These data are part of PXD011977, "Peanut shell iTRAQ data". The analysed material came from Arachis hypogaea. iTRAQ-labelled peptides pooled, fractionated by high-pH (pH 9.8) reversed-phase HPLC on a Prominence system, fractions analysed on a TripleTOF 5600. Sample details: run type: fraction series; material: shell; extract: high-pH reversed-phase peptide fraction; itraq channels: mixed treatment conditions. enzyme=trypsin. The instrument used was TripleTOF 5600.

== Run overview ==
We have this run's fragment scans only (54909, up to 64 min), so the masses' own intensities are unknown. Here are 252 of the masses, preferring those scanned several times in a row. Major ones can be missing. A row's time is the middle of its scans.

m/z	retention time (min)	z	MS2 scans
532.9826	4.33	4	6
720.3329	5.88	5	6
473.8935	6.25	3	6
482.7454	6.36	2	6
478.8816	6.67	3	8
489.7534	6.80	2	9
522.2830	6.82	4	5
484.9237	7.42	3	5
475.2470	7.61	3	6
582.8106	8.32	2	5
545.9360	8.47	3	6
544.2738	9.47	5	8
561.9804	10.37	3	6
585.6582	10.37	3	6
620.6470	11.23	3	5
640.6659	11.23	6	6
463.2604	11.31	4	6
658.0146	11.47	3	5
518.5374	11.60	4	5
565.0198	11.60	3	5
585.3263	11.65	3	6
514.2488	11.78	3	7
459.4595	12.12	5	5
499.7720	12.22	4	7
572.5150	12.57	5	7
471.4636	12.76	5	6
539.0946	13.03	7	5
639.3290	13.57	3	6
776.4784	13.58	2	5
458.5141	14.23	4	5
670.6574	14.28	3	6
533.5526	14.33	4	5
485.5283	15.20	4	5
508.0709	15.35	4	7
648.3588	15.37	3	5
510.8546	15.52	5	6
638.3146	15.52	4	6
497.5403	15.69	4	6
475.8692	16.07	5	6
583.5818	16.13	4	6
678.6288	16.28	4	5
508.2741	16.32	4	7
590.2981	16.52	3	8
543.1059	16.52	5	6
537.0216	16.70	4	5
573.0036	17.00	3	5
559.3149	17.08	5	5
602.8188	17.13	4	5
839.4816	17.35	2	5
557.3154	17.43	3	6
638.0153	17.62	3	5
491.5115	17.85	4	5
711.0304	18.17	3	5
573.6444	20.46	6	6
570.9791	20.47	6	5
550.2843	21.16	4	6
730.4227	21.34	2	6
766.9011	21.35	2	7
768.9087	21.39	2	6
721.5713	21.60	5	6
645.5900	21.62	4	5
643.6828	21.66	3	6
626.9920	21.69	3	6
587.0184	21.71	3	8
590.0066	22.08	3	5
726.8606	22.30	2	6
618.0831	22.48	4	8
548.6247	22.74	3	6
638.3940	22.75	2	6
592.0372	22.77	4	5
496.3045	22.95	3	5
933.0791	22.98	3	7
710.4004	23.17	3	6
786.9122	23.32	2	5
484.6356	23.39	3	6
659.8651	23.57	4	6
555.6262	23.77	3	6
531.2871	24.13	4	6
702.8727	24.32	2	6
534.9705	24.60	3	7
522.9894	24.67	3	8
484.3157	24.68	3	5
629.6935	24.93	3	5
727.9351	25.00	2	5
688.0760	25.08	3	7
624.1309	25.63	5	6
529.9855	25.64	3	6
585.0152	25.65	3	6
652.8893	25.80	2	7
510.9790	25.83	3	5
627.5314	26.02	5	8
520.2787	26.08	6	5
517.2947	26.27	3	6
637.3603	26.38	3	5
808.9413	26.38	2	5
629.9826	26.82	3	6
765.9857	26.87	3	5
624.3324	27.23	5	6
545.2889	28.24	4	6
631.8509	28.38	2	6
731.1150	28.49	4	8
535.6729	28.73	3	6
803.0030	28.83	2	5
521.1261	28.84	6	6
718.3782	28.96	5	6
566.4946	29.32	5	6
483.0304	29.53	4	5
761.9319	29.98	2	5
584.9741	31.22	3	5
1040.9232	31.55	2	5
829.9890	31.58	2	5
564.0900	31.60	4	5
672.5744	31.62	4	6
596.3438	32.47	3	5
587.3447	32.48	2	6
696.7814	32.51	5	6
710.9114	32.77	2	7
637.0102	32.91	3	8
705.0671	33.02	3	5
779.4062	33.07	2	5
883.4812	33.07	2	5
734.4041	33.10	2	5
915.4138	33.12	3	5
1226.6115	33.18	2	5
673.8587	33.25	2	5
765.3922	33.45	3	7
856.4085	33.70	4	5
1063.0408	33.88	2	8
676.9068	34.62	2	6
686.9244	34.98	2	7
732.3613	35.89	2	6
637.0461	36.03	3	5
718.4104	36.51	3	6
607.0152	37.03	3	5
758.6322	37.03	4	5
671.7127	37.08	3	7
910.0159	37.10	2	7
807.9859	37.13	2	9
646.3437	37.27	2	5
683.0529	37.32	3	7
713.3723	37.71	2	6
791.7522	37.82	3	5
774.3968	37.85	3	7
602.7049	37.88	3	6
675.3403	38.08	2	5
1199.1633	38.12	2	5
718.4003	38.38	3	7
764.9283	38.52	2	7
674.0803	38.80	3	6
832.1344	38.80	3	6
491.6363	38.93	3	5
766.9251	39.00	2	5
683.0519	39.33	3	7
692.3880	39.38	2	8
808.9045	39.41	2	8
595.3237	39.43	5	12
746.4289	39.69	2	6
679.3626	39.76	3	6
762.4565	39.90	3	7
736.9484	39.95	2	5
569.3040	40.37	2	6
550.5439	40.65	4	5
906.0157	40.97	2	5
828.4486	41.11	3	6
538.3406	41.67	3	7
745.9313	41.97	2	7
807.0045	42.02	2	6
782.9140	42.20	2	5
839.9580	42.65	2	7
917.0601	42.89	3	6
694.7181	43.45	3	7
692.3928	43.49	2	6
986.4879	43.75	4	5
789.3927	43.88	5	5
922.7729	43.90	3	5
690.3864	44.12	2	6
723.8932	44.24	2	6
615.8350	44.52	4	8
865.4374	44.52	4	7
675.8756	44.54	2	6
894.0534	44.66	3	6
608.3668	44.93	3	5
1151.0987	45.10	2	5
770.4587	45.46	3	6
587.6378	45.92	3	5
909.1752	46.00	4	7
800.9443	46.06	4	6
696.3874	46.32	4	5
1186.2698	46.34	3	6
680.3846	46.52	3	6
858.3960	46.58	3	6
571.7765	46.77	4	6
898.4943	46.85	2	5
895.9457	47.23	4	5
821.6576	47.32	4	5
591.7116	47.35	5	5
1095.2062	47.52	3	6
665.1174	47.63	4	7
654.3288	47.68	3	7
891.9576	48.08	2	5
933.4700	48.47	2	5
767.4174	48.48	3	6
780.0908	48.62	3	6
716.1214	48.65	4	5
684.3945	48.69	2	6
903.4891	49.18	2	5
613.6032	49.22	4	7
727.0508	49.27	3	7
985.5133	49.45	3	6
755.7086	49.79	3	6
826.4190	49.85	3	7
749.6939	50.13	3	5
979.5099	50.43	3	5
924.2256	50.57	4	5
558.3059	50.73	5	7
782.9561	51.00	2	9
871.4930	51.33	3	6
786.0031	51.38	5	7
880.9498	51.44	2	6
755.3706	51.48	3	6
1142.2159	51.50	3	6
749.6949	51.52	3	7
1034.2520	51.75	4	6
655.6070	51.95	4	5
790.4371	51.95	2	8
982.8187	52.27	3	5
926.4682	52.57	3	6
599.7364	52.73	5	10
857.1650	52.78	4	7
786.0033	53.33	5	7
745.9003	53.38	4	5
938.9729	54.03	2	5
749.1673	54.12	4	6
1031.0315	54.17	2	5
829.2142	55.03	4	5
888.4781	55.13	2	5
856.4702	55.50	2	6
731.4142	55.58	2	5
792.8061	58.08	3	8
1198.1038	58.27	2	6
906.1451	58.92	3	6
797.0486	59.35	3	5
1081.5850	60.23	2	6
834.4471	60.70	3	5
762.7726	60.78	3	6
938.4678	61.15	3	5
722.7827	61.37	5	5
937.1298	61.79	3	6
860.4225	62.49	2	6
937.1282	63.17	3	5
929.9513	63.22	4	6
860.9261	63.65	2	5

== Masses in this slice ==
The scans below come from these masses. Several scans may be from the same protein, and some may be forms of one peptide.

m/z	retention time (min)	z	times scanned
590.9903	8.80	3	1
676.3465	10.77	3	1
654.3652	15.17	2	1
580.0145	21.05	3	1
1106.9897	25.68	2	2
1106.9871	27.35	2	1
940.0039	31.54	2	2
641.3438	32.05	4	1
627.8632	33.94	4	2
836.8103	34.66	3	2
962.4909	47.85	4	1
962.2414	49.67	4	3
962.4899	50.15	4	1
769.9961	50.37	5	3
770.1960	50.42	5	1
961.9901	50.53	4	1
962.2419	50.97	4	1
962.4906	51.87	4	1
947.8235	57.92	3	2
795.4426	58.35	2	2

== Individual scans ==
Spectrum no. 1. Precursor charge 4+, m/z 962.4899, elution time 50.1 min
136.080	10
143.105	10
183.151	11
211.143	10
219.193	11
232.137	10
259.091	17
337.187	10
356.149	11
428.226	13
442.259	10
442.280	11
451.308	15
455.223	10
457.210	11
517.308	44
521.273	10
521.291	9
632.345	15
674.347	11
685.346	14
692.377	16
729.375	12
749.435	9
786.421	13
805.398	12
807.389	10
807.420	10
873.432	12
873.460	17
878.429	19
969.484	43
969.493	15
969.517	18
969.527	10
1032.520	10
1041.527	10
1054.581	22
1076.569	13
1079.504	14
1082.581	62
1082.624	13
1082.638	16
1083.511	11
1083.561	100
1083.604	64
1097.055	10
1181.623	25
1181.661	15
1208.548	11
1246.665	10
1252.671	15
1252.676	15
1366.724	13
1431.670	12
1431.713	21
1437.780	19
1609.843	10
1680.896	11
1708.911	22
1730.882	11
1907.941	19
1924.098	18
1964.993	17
Likeliest peptide: (itraq8)-HAGDLGNIVANADGVAEATIVDNQIPLSGPN(deam)SVVGR via the M+1 peak (very low, 35%); else (itraq8)-HAGDLGNIVANADGVAEATIVDN(deam)QIPLSGPN(deam)SVVGR (very low, 15%); else (itraq8)-HAGDLGNIVAN(deam)ADGVAEATIVDNQIPLSGPN(deam)SVVGR (very low, 15%)
Peak labels for the leading candidate: 232.137 (y2) | 517.308 (y5) | 632.345 (y6) | 729.375 (y7) | 786.421 (y8) | 873.432 (y9) | 1083.561 (y11) | 442.280 (b1) | 685.346 (b4) | 969.517 (b7) | 1082.581 (b8) | 1181.661 (b9) | 1252.676 (b10) | 1366.724 (b11) | 1437.780 (b12) | 1609.843 (b14) | 1708.911 (b15) | 428.226 (y9-H2O++) | 969.493 (y10-NH3) | 1032.520 (b19-NH3++) | 1680.896 (a15) | 211.143 (internal-IP)

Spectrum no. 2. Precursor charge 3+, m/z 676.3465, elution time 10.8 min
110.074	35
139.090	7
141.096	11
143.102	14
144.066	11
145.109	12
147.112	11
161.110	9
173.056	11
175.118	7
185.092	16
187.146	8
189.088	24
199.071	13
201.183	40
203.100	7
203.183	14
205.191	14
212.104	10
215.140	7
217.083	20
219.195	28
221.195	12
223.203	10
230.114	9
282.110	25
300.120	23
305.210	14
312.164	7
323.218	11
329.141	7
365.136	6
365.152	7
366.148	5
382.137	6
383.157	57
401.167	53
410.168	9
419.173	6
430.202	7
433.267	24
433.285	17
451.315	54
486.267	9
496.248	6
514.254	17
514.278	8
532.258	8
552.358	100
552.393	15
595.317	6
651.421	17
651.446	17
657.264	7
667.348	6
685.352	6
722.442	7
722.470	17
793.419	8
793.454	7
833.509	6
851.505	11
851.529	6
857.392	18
Likeliest peptide: DTTTIVGDGSTQEAVTK(itraq8) (high, 99%)
Peak labels: 451.315 (y1) | 552.358 (y2) | 651.446 (y3) | 722.470 (y4) | 851.505 (y5) | 217.083 (b2) | 419.173 (b4) | 532.258 (b5) | 833.509 (y5-H2O) | 199.071 (b2-H2O) | 300.120 (b3-H2O) | 401.167 (b4-H2O) | 514.254 (b5-H2O) | 189.088 (a2) | 329.141 (internal-QEA) | 305.210 (cleaved tag)

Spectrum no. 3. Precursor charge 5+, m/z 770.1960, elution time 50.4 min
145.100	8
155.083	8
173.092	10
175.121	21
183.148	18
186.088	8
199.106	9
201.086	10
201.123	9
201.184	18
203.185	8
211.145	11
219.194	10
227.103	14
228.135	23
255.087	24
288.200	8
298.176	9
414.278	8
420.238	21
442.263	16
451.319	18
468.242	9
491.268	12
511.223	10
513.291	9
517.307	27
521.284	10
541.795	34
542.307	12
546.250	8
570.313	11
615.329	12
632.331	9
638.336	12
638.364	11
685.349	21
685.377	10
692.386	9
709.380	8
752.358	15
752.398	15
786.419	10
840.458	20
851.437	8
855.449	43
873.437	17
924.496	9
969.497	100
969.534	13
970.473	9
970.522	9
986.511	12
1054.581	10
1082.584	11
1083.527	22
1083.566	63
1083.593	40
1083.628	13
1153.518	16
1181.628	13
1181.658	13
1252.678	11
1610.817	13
Likeliest peptide: (itraq8)-HAGDLGNIVANADGVAEATIVDNQIPLSGPN(deam)SVVGR via the M+1 peak (medium, 65%); else (itraq8)-HAGDLGNIVANADGVAEATIVDN(deam)QIPLSGPN(deam)SVVGR (very low, 10%); else (itraq8)-HAGDLGNIVAN(deam)ADGVAEATIVDNQIPLSGPN(deam)SVVGR (very low, 10%)
Peak labels for the leading candidate: 175.121 (y1) | 517.307 (y5) | 632.331 (y6) | 786.419 (y8) | 873.437 (y9) | 986.511 (y10) | 1083.566 (y11) | 969.534 (y19++) | 442.263 (b1) | 685.349 (b4) | 855.449 (b6) | 969.497 (b7) | 1082.584 (b8) | 541.795 (b8++) | 1181.658 (b9) | 1252.678 (b10) | 414.278 (a1) | 1054.581 (a8) | 173.092 (internal-AT) | 183.148 (internal-IP-CO) | 201.086 (internal-AE) | 201.123 (internal-LS) | 211.145 (internal-IP) | 298.176 (internal-PLS) | 1083.593 (b8 iso1)

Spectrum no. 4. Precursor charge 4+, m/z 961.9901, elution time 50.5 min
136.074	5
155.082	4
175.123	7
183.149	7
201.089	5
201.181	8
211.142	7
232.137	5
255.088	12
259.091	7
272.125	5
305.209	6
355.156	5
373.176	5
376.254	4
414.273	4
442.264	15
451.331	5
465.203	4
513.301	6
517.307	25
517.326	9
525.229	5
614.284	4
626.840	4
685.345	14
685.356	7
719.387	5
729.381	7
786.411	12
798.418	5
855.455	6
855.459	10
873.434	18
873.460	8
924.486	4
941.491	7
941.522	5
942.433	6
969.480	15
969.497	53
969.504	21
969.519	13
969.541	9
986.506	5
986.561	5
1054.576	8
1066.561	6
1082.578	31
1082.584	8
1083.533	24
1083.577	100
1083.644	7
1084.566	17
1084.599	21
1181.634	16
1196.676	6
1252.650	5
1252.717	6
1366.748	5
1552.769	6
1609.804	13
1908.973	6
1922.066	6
Likeliest peptide: (itraq8)-HAGDLGNIVANADGVAEATIVDNQIPLSGPNSVVGR (fairly high, 90%)
Peak labels: 232.137 (y2) | 517.307 (y5) | 442.264 (b1) | 513.301 (b2) | 685.356 (b4) | 855.459 (b6) | 969.504 (b7) | 1082.584 (b8) | 1252.717 (b10) | 626.840 (b10++) | 1366.748 (b11) | 719.387 (b12++) | 1609.804 (b14) | 1908.973 (b17) | 924.486 (y18-H2O++) | 1252.650 (b23-H2O++) | 414.273 (a1) | 305.209 (cleaved tag)

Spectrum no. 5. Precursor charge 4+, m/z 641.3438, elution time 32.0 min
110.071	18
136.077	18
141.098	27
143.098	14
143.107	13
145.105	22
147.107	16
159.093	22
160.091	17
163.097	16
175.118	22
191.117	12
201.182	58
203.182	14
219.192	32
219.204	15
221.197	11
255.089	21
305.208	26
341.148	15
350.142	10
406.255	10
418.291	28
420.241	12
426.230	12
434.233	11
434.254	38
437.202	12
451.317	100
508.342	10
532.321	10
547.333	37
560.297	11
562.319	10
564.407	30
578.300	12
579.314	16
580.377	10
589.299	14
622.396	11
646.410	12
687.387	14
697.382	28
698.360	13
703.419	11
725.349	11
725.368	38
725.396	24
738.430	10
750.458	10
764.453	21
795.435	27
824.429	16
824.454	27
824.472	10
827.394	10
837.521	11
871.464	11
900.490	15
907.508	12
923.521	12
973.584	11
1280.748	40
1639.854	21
Likeliest peptide: (itraq8)-ESGFVVPQDIPDHSWLK(itraq8) (fairly high, 95%)
Peak labels: 451.317 (y1) | 564.407 (y2) | 837.521 (y4) | 1639.854 (y11) | 434.254 (b1) | 578.300 (b3) | 725.368 (b4) | 824.454 (b5) | 923.521 (b6) | 560.297 (b3-H2O) | 406.255 (a1) | 697.382 (a4) | 350.142 (internal-PDH) | 110.071 (immonium H) | 159.093 (immonium W)

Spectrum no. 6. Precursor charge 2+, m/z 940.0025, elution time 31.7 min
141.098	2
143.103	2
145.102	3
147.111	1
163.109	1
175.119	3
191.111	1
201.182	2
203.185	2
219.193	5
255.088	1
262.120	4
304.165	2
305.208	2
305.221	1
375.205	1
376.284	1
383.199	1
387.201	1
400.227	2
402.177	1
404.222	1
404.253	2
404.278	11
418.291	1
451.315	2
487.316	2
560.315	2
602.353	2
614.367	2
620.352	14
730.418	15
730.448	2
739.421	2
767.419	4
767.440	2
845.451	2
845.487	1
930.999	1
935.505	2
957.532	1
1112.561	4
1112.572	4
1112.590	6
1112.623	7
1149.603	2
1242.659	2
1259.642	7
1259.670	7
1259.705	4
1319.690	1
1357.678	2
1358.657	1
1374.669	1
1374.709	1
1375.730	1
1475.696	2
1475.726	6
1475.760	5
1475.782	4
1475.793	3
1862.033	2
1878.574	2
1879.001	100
Likeliest peptide: (itraq8)-ISDC(cam)RESYIK(itraq8) (very low, 20%); else (itraq8)-VVNEPATPFSTRTR (very low, 15%)
The evidence is split between these peptides.
Peak labels for the leading candidate: 451.315 (y1) | 1259.670 (y7) | 1374.709 (y8) | 418.291 (b1) | 620.352 (b3) | 1242.659 (y7-NH3) | 1357.678 (y8-NH3) | 487.316 (b2-H2O) | 602.353 (b3-H2O) | 930.999 (p-H2O++) | 1879.001 (p)

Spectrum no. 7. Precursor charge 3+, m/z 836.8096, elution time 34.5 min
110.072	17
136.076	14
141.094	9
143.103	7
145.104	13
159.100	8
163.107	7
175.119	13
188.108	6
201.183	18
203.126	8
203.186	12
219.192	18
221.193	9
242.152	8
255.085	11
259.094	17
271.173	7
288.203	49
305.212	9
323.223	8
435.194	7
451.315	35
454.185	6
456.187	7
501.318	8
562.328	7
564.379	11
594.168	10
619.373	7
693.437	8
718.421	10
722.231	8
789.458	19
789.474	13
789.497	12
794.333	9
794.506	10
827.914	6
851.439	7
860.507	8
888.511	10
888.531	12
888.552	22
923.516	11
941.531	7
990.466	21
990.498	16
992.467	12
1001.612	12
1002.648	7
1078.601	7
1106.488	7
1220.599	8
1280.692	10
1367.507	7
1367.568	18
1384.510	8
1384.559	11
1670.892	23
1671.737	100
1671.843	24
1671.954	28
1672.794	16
Likeliest peptide: (itraq8)-LSGGVAVIQVGAQTETELK(itraq8) (fairly high, 90%)
Peak labels: 451.315 (y1) | 693.437 (y3) | 794.506 (y4) | 1280.692 (y9) | 860.507 (y13++) | 619.373 (b4) | 789.474 (b6) | 888.552 (b7) | 1001.612 (b8) | 305.212 (cleaved tag)

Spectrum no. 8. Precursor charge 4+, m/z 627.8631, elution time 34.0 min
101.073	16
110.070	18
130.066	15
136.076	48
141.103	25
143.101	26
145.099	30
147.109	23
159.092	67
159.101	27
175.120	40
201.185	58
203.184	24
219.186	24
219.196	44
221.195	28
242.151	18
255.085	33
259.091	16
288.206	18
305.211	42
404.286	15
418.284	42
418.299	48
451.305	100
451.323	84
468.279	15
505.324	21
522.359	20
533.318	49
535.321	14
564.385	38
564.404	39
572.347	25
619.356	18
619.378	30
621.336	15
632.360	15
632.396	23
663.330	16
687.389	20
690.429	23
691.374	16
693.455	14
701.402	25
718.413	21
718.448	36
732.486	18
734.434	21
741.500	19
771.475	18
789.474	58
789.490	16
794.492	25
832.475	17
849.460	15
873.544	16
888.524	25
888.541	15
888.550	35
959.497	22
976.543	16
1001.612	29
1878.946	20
Same neutral mass as scan 7, at another charge. Recurring here: scan 7's b4, b6, b7, b8, y1 and y4.
Likeliest peptide: (itraq8)-LSGGVAVIQVGAQTETELK(itraq8) (high, 99%)
Peak labels: 451.323 (y1) | 564.404 (y2) | 693.455 (y3) | 794.492 (y4) | 418.299 (b1) | 505.324 (b2) | 619.378 (b4) | 718.448 (b5) | 789.474 (b6) | 888.550 (b7) | 1001.612 (b8) | 771.475 (b6-H2O)

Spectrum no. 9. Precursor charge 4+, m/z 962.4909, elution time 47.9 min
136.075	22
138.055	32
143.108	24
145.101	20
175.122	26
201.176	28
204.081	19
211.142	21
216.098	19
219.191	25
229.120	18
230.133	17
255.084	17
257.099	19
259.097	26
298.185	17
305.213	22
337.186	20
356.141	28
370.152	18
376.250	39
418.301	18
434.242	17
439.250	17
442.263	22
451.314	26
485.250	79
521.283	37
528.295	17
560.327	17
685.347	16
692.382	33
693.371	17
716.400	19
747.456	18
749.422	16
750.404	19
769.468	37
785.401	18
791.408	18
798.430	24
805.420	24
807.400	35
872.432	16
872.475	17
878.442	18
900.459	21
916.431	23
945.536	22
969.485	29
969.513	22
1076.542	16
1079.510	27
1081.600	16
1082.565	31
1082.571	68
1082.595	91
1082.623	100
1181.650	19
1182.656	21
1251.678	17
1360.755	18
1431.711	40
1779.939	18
Likeliest peptide: (itraq8)-HAGDLGNIVANADGVAEATIVDN(deam)QIPLSGPNSVVGR via the M+1 peak (low, 50%); else (itraq8)-HAGDLGNIVANADGVAEATIVDNQ(deam)IPLSGPNSVVGR via the M+1 peak (very low, 10%)
Peak labels for the leading candidate: 175.122 (y1) | 872.475 (y9) | 685.347 (b4) | 798.430 (b5) | 969.513 (b7) | 485.250 (b7++) | 1082.595 (b8) | 1181.650 (b9) | 805.420 (b14++) | 1779.939 (b16) | 305.213 (cleaved tag) | 1182.656 (b9 iso1)

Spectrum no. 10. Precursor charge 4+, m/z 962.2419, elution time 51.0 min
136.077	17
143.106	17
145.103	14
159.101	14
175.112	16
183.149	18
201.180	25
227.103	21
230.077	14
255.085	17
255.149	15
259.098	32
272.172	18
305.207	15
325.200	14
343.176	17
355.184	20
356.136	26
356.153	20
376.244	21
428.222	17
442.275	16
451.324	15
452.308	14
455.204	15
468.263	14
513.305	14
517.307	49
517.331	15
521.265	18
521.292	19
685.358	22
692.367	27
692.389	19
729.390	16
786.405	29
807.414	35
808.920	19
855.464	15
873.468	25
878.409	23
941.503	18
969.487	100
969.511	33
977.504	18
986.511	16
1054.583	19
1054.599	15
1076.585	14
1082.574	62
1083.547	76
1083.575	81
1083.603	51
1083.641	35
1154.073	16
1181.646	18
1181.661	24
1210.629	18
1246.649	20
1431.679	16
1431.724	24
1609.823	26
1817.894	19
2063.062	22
Relative to scan 4, the neutral mass is about 1.01 Da heavier. Shared peaks include that scan's b1, b2, b4, b6, b7, b8, b14 and y5.
Likeliest peptide: (itraq8)-HAGDLGNIVANADGVAEATIVDNQIPLSGPN(deam)SVVGR (fairly high, 90%)
Peak labels: 517.307 (y5) | 729.390 (y7) | 786.405 (y8) | 986.511 (y10) | 1083.575 (y11) | 442.275 (b1) | 513.305 (b2) | 685.358 (b4) | 343.176 (b4++) | 855.464 (b6) | 969.511 (b7) | 1082.574 (b8) | 1181.661 (b9) | 1609.823 (b14) | 428.222 (y9-H2O++) | 2063.062 (b19-H2O) | 941.503 (a7) | 1054.599 (a8)

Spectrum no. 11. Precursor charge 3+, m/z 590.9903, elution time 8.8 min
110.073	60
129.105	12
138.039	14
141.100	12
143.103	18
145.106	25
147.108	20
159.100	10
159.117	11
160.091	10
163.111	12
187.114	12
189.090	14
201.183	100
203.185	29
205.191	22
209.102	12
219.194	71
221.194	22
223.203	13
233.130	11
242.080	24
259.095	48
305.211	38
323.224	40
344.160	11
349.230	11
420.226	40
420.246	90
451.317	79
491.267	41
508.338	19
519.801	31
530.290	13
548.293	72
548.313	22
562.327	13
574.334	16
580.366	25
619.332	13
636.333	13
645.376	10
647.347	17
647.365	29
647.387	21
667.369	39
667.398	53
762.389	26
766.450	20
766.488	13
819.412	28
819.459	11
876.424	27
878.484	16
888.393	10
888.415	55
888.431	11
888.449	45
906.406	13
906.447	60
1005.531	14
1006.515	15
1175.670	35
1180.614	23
Likeliest peptide: (itraq8)-N(deam)AGVN(deam)GSVVSEK(itraq8) (high, 99%)
Peak labels: 451.317 (y1) | 580.366 (y2) | 667.398 (y3) | 766.450 (y4) | 420.246 (b1) | 491.267 (b2) | 548.293 (b3) | 647.365 (b4) | 762.389 (b5) | 819.412 (b6) | 906.447 (b7) | 1005.531 (b8) | 667.369 (y11-H2O++) | 530.290 (b3-H2O) | 888.431 (b7-H2O) | 305.211 (cleaved tag)

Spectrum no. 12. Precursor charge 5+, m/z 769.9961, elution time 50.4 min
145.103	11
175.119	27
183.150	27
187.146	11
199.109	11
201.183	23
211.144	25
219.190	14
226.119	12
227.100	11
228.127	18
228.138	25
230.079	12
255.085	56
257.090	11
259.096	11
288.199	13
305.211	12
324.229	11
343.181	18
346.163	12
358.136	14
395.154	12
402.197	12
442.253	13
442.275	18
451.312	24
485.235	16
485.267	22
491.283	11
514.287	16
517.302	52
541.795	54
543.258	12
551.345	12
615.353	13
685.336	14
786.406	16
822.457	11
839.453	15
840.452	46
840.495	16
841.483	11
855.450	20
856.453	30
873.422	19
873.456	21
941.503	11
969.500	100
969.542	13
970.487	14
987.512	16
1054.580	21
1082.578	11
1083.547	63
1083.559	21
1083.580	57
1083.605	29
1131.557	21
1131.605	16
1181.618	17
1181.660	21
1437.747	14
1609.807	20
The same neutral mass as scan 10, at another charge. Recurring here: that scan's b6, b7, b8, b9, b14, y5, y8 and y11.
Likeliest peptide: (itraq8)-HAGDLGNIVANADGVAEATIVDNQIPLSGPN(deam)SVVGR (fairly high, 90%)
Peak labels: 175.119 (y1) | 517.302 (y5) | 786.406 (y8) | 873.456 (y9) | 1083.580 (y11) | 442.275 (b1) | 343.181 (b4++) | 855.450 (b6) | 969.500 (b7) | 1082.578 (b8) | 541.795 (b8++) | 1181.660 (b9) | 1437.747 (b12) | 1609.807 (b14) | 941.503 (a7) | 324.229 (internal-IPL) | 358.136 (internal-DNQ) | 305.211 (cleaved tag)

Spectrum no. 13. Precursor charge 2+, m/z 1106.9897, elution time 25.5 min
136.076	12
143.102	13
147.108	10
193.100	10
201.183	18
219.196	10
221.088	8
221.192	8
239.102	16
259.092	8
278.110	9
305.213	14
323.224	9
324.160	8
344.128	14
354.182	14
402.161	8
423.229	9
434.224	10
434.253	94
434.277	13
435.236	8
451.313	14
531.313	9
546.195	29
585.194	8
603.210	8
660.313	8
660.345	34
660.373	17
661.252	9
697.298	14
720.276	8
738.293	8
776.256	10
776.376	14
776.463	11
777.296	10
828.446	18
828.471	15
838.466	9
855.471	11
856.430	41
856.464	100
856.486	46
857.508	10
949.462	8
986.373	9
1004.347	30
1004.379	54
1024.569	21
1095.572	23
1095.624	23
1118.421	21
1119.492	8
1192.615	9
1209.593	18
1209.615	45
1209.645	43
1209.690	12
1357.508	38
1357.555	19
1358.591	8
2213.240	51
Likeliest peptide: (itraq8)-EPEPVPAANPMDN(deam)SGYGY (fairly high, 95%)
Peak labels: 239.102 (y2) | 402.161 (y3) | 661.252 (y6) | 1004.379 (y9) | 1118.421 (y10) | 1357.555 (y13) | 434.253 (b1) | 531.313 (b2) | 660.345 (b3) | 856.464 (b5) | 1024.569 (b7) | 1209.645 (b9) | 986.373 (y9-H2O) | 838.466 (b5-H2O) | 1192.615 (b9-NH3) | 324.160 (internal-PEP) | 344.128 (internal-PMD) | 603.210 (internal-PMDN(deam)SG) | 136.076 (immonium Y) | 305.213 (cleaved tag)

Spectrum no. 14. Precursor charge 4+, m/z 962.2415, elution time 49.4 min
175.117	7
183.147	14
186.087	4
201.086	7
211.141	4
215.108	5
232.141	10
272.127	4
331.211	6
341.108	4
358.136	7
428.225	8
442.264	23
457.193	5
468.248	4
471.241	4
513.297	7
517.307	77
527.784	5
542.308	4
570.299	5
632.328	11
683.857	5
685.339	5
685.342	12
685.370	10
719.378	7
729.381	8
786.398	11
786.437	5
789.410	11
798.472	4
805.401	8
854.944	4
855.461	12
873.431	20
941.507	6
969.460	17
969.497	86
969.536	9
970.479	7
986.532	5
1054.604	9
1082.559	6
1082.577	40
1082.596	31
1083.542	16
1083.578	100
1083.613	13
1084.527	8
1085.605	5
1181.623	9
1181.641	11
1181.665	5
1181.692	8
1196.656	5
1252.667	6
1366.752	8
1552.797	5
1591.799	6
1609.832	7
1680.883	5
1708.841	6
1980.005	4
The same precursor as scan 10, but 2 min earlier. The peaks in common include scan 10's b8, b9, b14, y5, y7, y8, y10 and y11.
Likeliest peptide: (itraq8)-HAGDLGNIVANADGVAEATIVDNQIPLSGPN(deam)SVVGR (high, 99%)
Peak labels: 175.117 (y1) | 232.141 (y2) | 331.211 (y3) | 517.307 (y5) | 632.328 (y6) | 729.381 (y7) | 786.398 (y8) | 873.431 (y9) | 986.532 (y10) | 1083.578 (y11) | 1196.656 (y12) | 969.536 (y19++) | 442.264 (b1) | 685.370 (b4) | 855.461 (b6) | 969.497 (b7) | 1082.596 (b8) | 1181.665 (b9) | 1366.752 (b11) | 719.378 (b12++) | 1552.797 (b13) | 1609.832 (b14) | 805.401 (b14++) | 854.944 (b15++) | 1980.005 (b18) | 1708.841 (b32++) | 428.225 (y9-H2O++) | 1591.799 (b14-H2O) | 941.507 (a7) | 183.147 (internal-IP-CO) | 186.087 (internal-AN) | 201.086 (internal-AE) | 211.141 (internal-IP) | 358.136 (internal-DNQ)

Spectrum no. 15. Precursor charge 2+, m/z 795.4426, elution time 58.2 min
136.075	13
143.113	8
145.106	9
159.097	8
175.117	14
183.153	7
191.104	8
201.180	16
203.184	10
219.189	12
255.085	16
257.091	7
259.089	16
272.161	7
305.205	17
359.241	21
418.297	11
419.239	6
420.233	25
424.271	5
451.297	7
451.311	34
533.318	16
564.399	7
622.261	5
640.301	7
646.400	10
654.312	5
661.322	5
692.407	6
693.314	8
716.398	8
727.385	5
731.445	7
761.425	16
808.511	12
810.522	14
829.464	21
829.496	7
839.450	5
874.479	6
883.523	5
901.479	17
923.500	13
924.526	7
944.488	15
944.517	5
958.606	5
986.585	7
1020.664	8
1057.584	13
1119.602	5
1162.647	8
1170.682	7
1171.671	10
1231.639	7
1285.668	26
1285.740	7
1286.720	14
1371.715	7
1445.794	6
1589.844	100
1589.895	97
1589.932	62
Likeliest peptide: (itraq8)-DLIN(deam)ILEDAIR (high, 99%)
Peak labels: 175.117 (y1) | 359.241 (y3) | 716.398 (y6) | 829.464 (y7) | 944.517 (y8) | 1057.584 (y9) | 1170.682 (y10) | 420.233 (b1) | 533.318 (b2) | 646.400 (b3) | 761.425 (b4) | 1231.639 (b8) | 1285.668 (b9-NH3) | 1589.895 (p)

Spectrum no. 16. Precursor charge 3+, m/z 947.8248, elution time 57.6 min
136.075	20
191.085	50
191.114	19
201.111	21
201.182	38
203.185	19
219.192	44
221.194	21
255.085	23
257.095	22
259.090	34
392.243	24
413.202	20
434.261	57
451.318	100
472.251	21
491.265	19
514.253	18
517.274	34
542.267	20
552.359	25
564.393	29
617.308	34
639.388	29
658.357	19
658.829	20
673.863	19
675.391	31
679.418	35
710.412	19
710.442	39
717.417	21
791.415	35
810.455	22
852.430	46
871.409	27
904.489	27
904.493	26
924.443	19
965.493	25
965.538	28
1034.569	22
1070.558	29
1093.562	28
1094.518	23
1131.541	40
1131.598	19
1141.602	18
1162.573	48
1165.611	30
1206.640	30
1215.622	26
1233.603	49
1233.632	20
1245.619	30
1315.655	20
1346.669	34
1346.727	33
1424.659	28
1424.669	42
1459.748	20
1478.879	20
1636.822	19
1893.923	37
Likeliest peptide: (itraq8)-SGLDNLEEALLLQAEMMDLK(itraq8) (fairly high, 90%)
Peak labels: 451.318 (y1) | 564.393 (y2) | 679.418 (y3) | 810.455 (y4) | 1070.558 (y6) | 1141.602 (y7) | 392.243 (b1) | 791.415 (b5) | 904.493 (b6) | 1162.573 (b8) | 1233.632 (b9) | 1346.727 (b10) | 1131.598 (y17-H2O++) | 1215.622 (b9-H2O)

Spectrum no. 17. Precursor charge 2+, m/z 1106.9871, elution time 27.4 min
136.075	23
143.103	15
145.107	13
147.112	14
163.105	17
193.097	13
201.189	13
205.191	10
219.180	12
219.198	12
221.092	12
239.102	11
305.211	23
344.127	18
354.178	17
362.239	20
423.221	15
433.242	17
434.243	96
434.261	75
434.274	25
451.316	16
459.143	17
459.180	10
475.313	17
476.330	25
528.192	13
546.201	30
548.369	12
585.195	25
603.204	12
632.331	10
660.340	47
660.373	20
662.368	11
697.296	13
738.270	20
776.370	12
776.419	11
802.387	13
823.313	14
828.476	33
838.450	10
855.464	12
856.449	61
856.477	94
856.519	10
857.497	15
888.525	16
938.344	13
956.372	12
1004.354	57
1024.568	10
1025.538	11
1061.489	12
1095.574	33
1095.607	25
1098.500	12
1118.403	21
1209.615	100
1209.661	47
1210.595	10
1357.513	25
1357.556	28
Same precursor as scan 13, but 2 min later. The peaks in common include that scan's b1, b3, b5, b7, b9, y2, y10 and y13.
Likeliest peptide: (itraq8)-EPEPVPAANPMDN(deam)SGYGY (low, 50%)
Peak labels: 239.102 (y2) | 459.180 (y4) | 1004.354 (y9) | 1118.403 (y10) | 1357.556 (y13) | 434.261 (b1) | 660.340 (b3) | 856.477 (b5) | 1024.568 (b7) | 1095.607 (b8) | 1209.661 (b9) | 221.092 (y2-H2O) | 838.450 (b5-H2O) | 1098.500 (p-NH3++) | 344.127 (internal-PMD) | 354.178 (internal-PAAN) | 136.075 (immonium Y)

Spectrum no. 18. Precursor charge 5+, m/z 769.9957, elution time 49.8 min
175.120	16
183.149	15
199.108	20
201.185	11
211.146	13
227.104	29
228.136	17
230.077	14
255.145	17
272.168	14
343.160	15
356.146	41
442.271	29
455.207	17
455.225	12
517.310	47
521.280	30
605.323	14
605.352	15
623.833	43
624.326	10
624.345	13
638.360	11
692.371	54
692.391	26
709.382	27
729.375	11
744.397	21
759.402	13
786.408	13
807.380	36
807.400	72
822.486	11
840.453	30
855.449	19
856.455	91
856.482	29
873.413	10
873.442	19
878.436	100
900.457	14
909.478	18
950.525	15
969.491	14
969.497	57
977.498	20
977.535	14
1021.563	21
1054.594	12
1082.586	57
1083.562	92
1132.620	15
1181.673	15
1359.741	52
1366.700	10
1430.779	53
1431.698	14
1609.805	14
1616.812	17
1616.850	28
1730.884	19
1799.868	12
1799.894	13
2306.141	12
The same precursor as scan 12. Recurring here: scan 12's b8, b9, b14, y1, y5, y8, y9 and y11.
Likeliest peptide: (itraq8)-HAGDLGNIVANADGVAEATIVDNQIPLSGPN(deam)SVVGR (fairly high, 90%)
Peak labels: 175.120 (y1) | 517.310 (y5) | 729.375 (y7) | 786.408 (y8) | 873.442 (y9) | 1083.562 (y11) | 442.271 (b1) | 855.449 (b6) | 969.497 (b7) | 1082.586 (b8) | 1181.673 (b9) | 1609.805 (b14) | 1054.594 (a8) | 343.160 (internal-GDLG)

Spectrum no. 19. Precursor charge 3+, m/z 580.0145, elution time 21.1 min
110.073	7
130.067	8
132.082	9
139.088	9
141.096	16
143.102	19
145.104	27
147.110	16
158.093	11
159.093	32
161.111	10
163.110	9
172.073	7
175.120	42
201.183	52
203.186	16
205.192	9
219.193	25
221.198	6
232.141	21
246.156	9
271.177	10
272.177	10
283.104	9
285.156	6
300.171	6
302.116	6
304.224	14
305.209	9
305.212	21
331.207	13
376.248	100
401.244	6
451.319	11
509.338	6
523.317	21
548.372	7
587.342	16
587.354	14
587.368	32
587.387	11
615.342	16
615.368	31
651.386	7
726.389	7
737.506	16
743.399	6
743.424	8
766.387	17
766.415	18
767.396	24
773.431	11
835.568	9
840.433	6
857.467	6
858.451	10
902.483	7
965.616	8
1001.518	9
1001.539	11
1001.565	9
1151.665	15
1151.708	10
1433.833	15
Likeliest peptide: (itraq8)-K(itraq8)VEADWILR (high, 99%)
Peak labels: 175.120 (y1) | 587.368 (y4) | 773.431 (y6) | 902.483 (y7) | 1001.539 (y8) | 737.506 (b1) | 965.616 (b3) | 1151.708 (b5) | 158.093 (y1-NH3) | 271.177 (y2-NH3) | 1433.833 (b7-NH3) | 159.093 (immonium W) | 305.212 (cleaved tag)

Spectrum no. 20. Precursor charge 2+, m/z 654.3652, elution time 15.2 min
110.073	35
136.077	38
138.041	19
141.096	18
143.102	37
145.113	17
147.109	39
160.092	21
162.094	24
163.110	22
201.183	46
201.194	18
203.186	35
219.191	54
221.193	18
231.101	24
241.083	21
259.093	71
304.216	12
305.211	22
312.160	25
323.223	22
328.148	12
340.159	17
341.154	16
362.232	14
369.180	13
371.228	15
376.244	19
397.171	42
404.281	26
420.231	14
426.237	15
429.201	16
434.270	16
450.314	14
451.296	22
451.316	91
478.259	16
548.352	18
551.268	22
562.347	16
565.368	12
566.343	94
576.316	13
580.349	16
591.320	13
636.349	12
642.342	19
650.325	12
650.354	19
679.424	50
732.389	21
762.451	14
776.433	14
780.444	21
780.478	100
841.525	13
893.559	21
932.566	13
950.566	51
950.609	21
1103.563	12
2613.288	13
Likeliest peptide: EEVGLTLDK(itraq8) (high, 99%)
Peak labels: 451.316 (y1) | 566.343 (y2) | 679.424 (y3) | 780.478 (y4) | 893.559 (y5) | 950.566 (y6) | 259.093 (b2) | 932.566 (y6-H2O) | 241.083 (b2-H2O) | 397.171 (b4-H2O) | 231.101 (a2) | 371.228 (internal-VGLT) | 305.211 (cleaved tag)

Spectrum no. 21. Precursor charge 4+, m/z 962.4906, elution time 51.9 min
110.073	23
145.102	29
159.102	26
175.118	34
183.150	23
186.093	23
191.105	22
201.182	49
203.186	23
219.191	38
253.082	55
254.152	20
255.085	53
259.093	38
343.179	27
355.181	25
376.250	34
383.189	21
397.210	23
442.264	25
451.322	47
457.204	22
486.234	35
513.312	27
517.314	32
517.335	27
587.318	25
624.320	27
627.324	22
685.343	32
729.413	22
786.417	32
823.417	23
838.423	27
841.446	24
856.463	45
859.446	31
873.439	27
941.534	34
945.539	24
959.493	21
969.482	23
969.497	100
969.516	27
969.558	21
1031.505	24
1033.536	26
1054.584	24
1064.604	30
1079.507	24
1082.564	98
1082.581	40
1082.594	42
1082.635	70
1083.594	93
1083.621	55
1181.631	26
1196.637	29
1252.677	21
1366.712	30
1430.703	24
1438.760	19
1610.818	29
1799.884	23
Likeliest peptide: (itraq8)-HAGDLGNIVANADGVAEATIVDNQIPLSGPN(deam)SVVGR via the M+1 peak (low, 45%); else (itraq8)-HAGDLGNIVAN(deam)ADGVAEATIVDNQIPLSGPN(deam)SVVGR (very low, 35%)
Either deamidation, or the instrument picked a heavier isotope.
Peak labels for the leading candidate: 175.118 (y1) | 517.314 (y5) | 786.417 (y8) | 873.439 (y9) | 1083.594 (y11) | 1438.760 (y14) | 969.516 (y19++) | 442.264 (b1) | 513.312 (b2) | 343.179 (b4++) | 969.497 (b7) | 1082.594 (b8) | 1252.677 (b10) | 1366.712 (b11) | 1054.584 (a8) | 457.204 (internal-VDNQ) | 110.073 (immonium H)

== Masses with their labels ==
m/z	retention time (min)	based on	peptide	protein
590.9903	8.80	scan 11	(itraq8)-N(deam)AGVN(deam)GSVVSEK(itraq8)	RuBisCO large subunit-binding protein subunit beta (A0A445CHG7)
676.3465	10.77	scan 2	DTTTIVGDGSTQEAVTK(itraq8)	RuBisCO large subunit-binding protein subunit beta (A0A445CHG7)
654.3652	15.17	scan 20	EEVGLTLDK(itraq8)	RuBisCO large subunit-binding protein subunit beta (A0A445CHG7)
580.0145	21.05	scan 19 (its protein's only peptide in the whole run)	(itraq8)-K(itraq8)VEADWILR	Saposin B-type domain-containing protein (A0A444ZEH9) (rests on one peptide)
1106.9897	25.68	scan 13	(itraq8)-EPEPVPAANPMDN(deam)SGYGY	RuBisCO large subunit-binding protein subunit beta (A0A445CHG7)
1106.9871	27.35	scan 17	(itraq8)-EPEPVPAANPMDN(deam)SGYGY (uncertain)	RuBisCO large subunit-binding protein subunit beta (A0A445CHG7), if the peptide is right
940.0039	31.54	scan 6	(itraq8)-ISDC(cam)RESYIK(itraq8) (only a guess)	-
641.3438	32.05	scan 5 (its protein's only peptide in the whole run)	(itraq8)-ESGFVVPQDIPDHSWLK(itraq8)	BUD13 homolog (A0A444XA55) (rests on one peptide)
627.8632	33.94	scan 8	(itraq8)-LSGGVAVIQVGAQTETELK(itraq8)	RuBisCO large subunit-binding protein subunit beta (A0A445CHG7)
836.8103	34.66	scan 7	(itraq8)-LSGGVAVIQVGAQTETELK(itraq8)	RuBisCO large subunit-binding protein subunit beta (A0A445CHG7)
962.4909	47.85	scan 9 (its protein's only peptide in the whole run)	(itraq8)-HAGDLGNIVANADGVAEATIVDN(deam)QIPLSGPNSVVGR via the M+1 peak (uncertain)	Superoxide dismutase [Cu-Zn] (A0A445E4U2), if the peptide is right (rests on one peptide)
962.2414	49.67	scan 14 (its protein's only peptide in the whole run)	(itraq8)-HAGDLGNIVANADGVAEATIVDNQIPLSGPN(deam)SVVGR	Superoxide dismutase [Cu-Zn] (A0A445E4U2) (rests on one peptide)
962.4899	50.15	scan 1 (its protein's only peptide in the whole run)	(itraq8)-HAGDLGNIVANADGVAEATIVDNQIPLSGPN(deam)SVVGR via the M+1 peak (only a guess)	Superoxide dismutase [Cu-Zn] (A0A445E4U2), if the peptide is right (rests on one peptide)
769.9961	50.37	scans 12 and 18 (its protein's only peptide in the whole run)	(itraq8)-HAGDLGNIVANADGVAEATIVDNQIPLSGPN(deam)SVVGR	Superoxide dismutase [Cu-Zn] (A0A445E4U2) (rests on one peptide)
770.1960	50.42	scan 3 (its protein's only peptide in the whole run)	(itraq8)-HAGDLGNIVANADGVAEATIVDNQIPLSGPN(deam)SVVGR via the M+1 peak (modification uncertain)	Superoxide dismutase [Cu-Zn] (A0A445E4U2) (rests on one peptide)
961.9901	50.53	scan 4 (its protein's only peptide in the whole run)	(itraq8)-HAGDLGNIVANADGVAEATIVDNQIPLSGPNSVVGR	Superoxide dismutase [Cu-Zn] (A0A445E4U2) (rests on one peptide)
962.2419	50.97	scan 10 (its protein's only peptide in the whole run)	(itraq8)-HAGDLGNIVANADGVAEATIVDNQIPLSGPN(deam)SVVGR	Superoxide dismutase [Cu-Zn] (A0A445E4U2) (rests on one peptide)
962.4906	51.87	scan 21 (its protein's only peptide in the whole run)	(itraq8)-HAGDLGNIVANADGVAEATIVDNQIPLSGPN(deam)SVVGR via the M+1 peak (only a guess)	Superoxide dismutase [Cu-Zn] (A0A445E4U2), if the peptide is right (rests on one peptide)
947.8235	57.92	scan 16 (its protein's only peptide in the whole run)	(itraq8)-SGLDNLEEALLLQAEMMDLK(itraq8)	Translation initiation factor IF-2, mitochondrial (A0A444X0H2) (rests on one peptide)
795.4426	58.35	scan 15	(itraq8)-DLIN(deam)ILEDAIR	RuBisCO large subunit-binding protein subunit beta (A0A445CHG7)

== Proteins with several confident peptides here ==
- Scans 2, 7, 8, 11, 13, 15 and 20: 6 peptides of RuBisCO large subunit-binding protein subunit beta (Ahy_A07g036958, A0A445CHG7). These scans cover residues 288-298, 359-367, 384-400, 428-446, 515-526 and 585-602 of its 602 residues. Scan 17 may belong here too.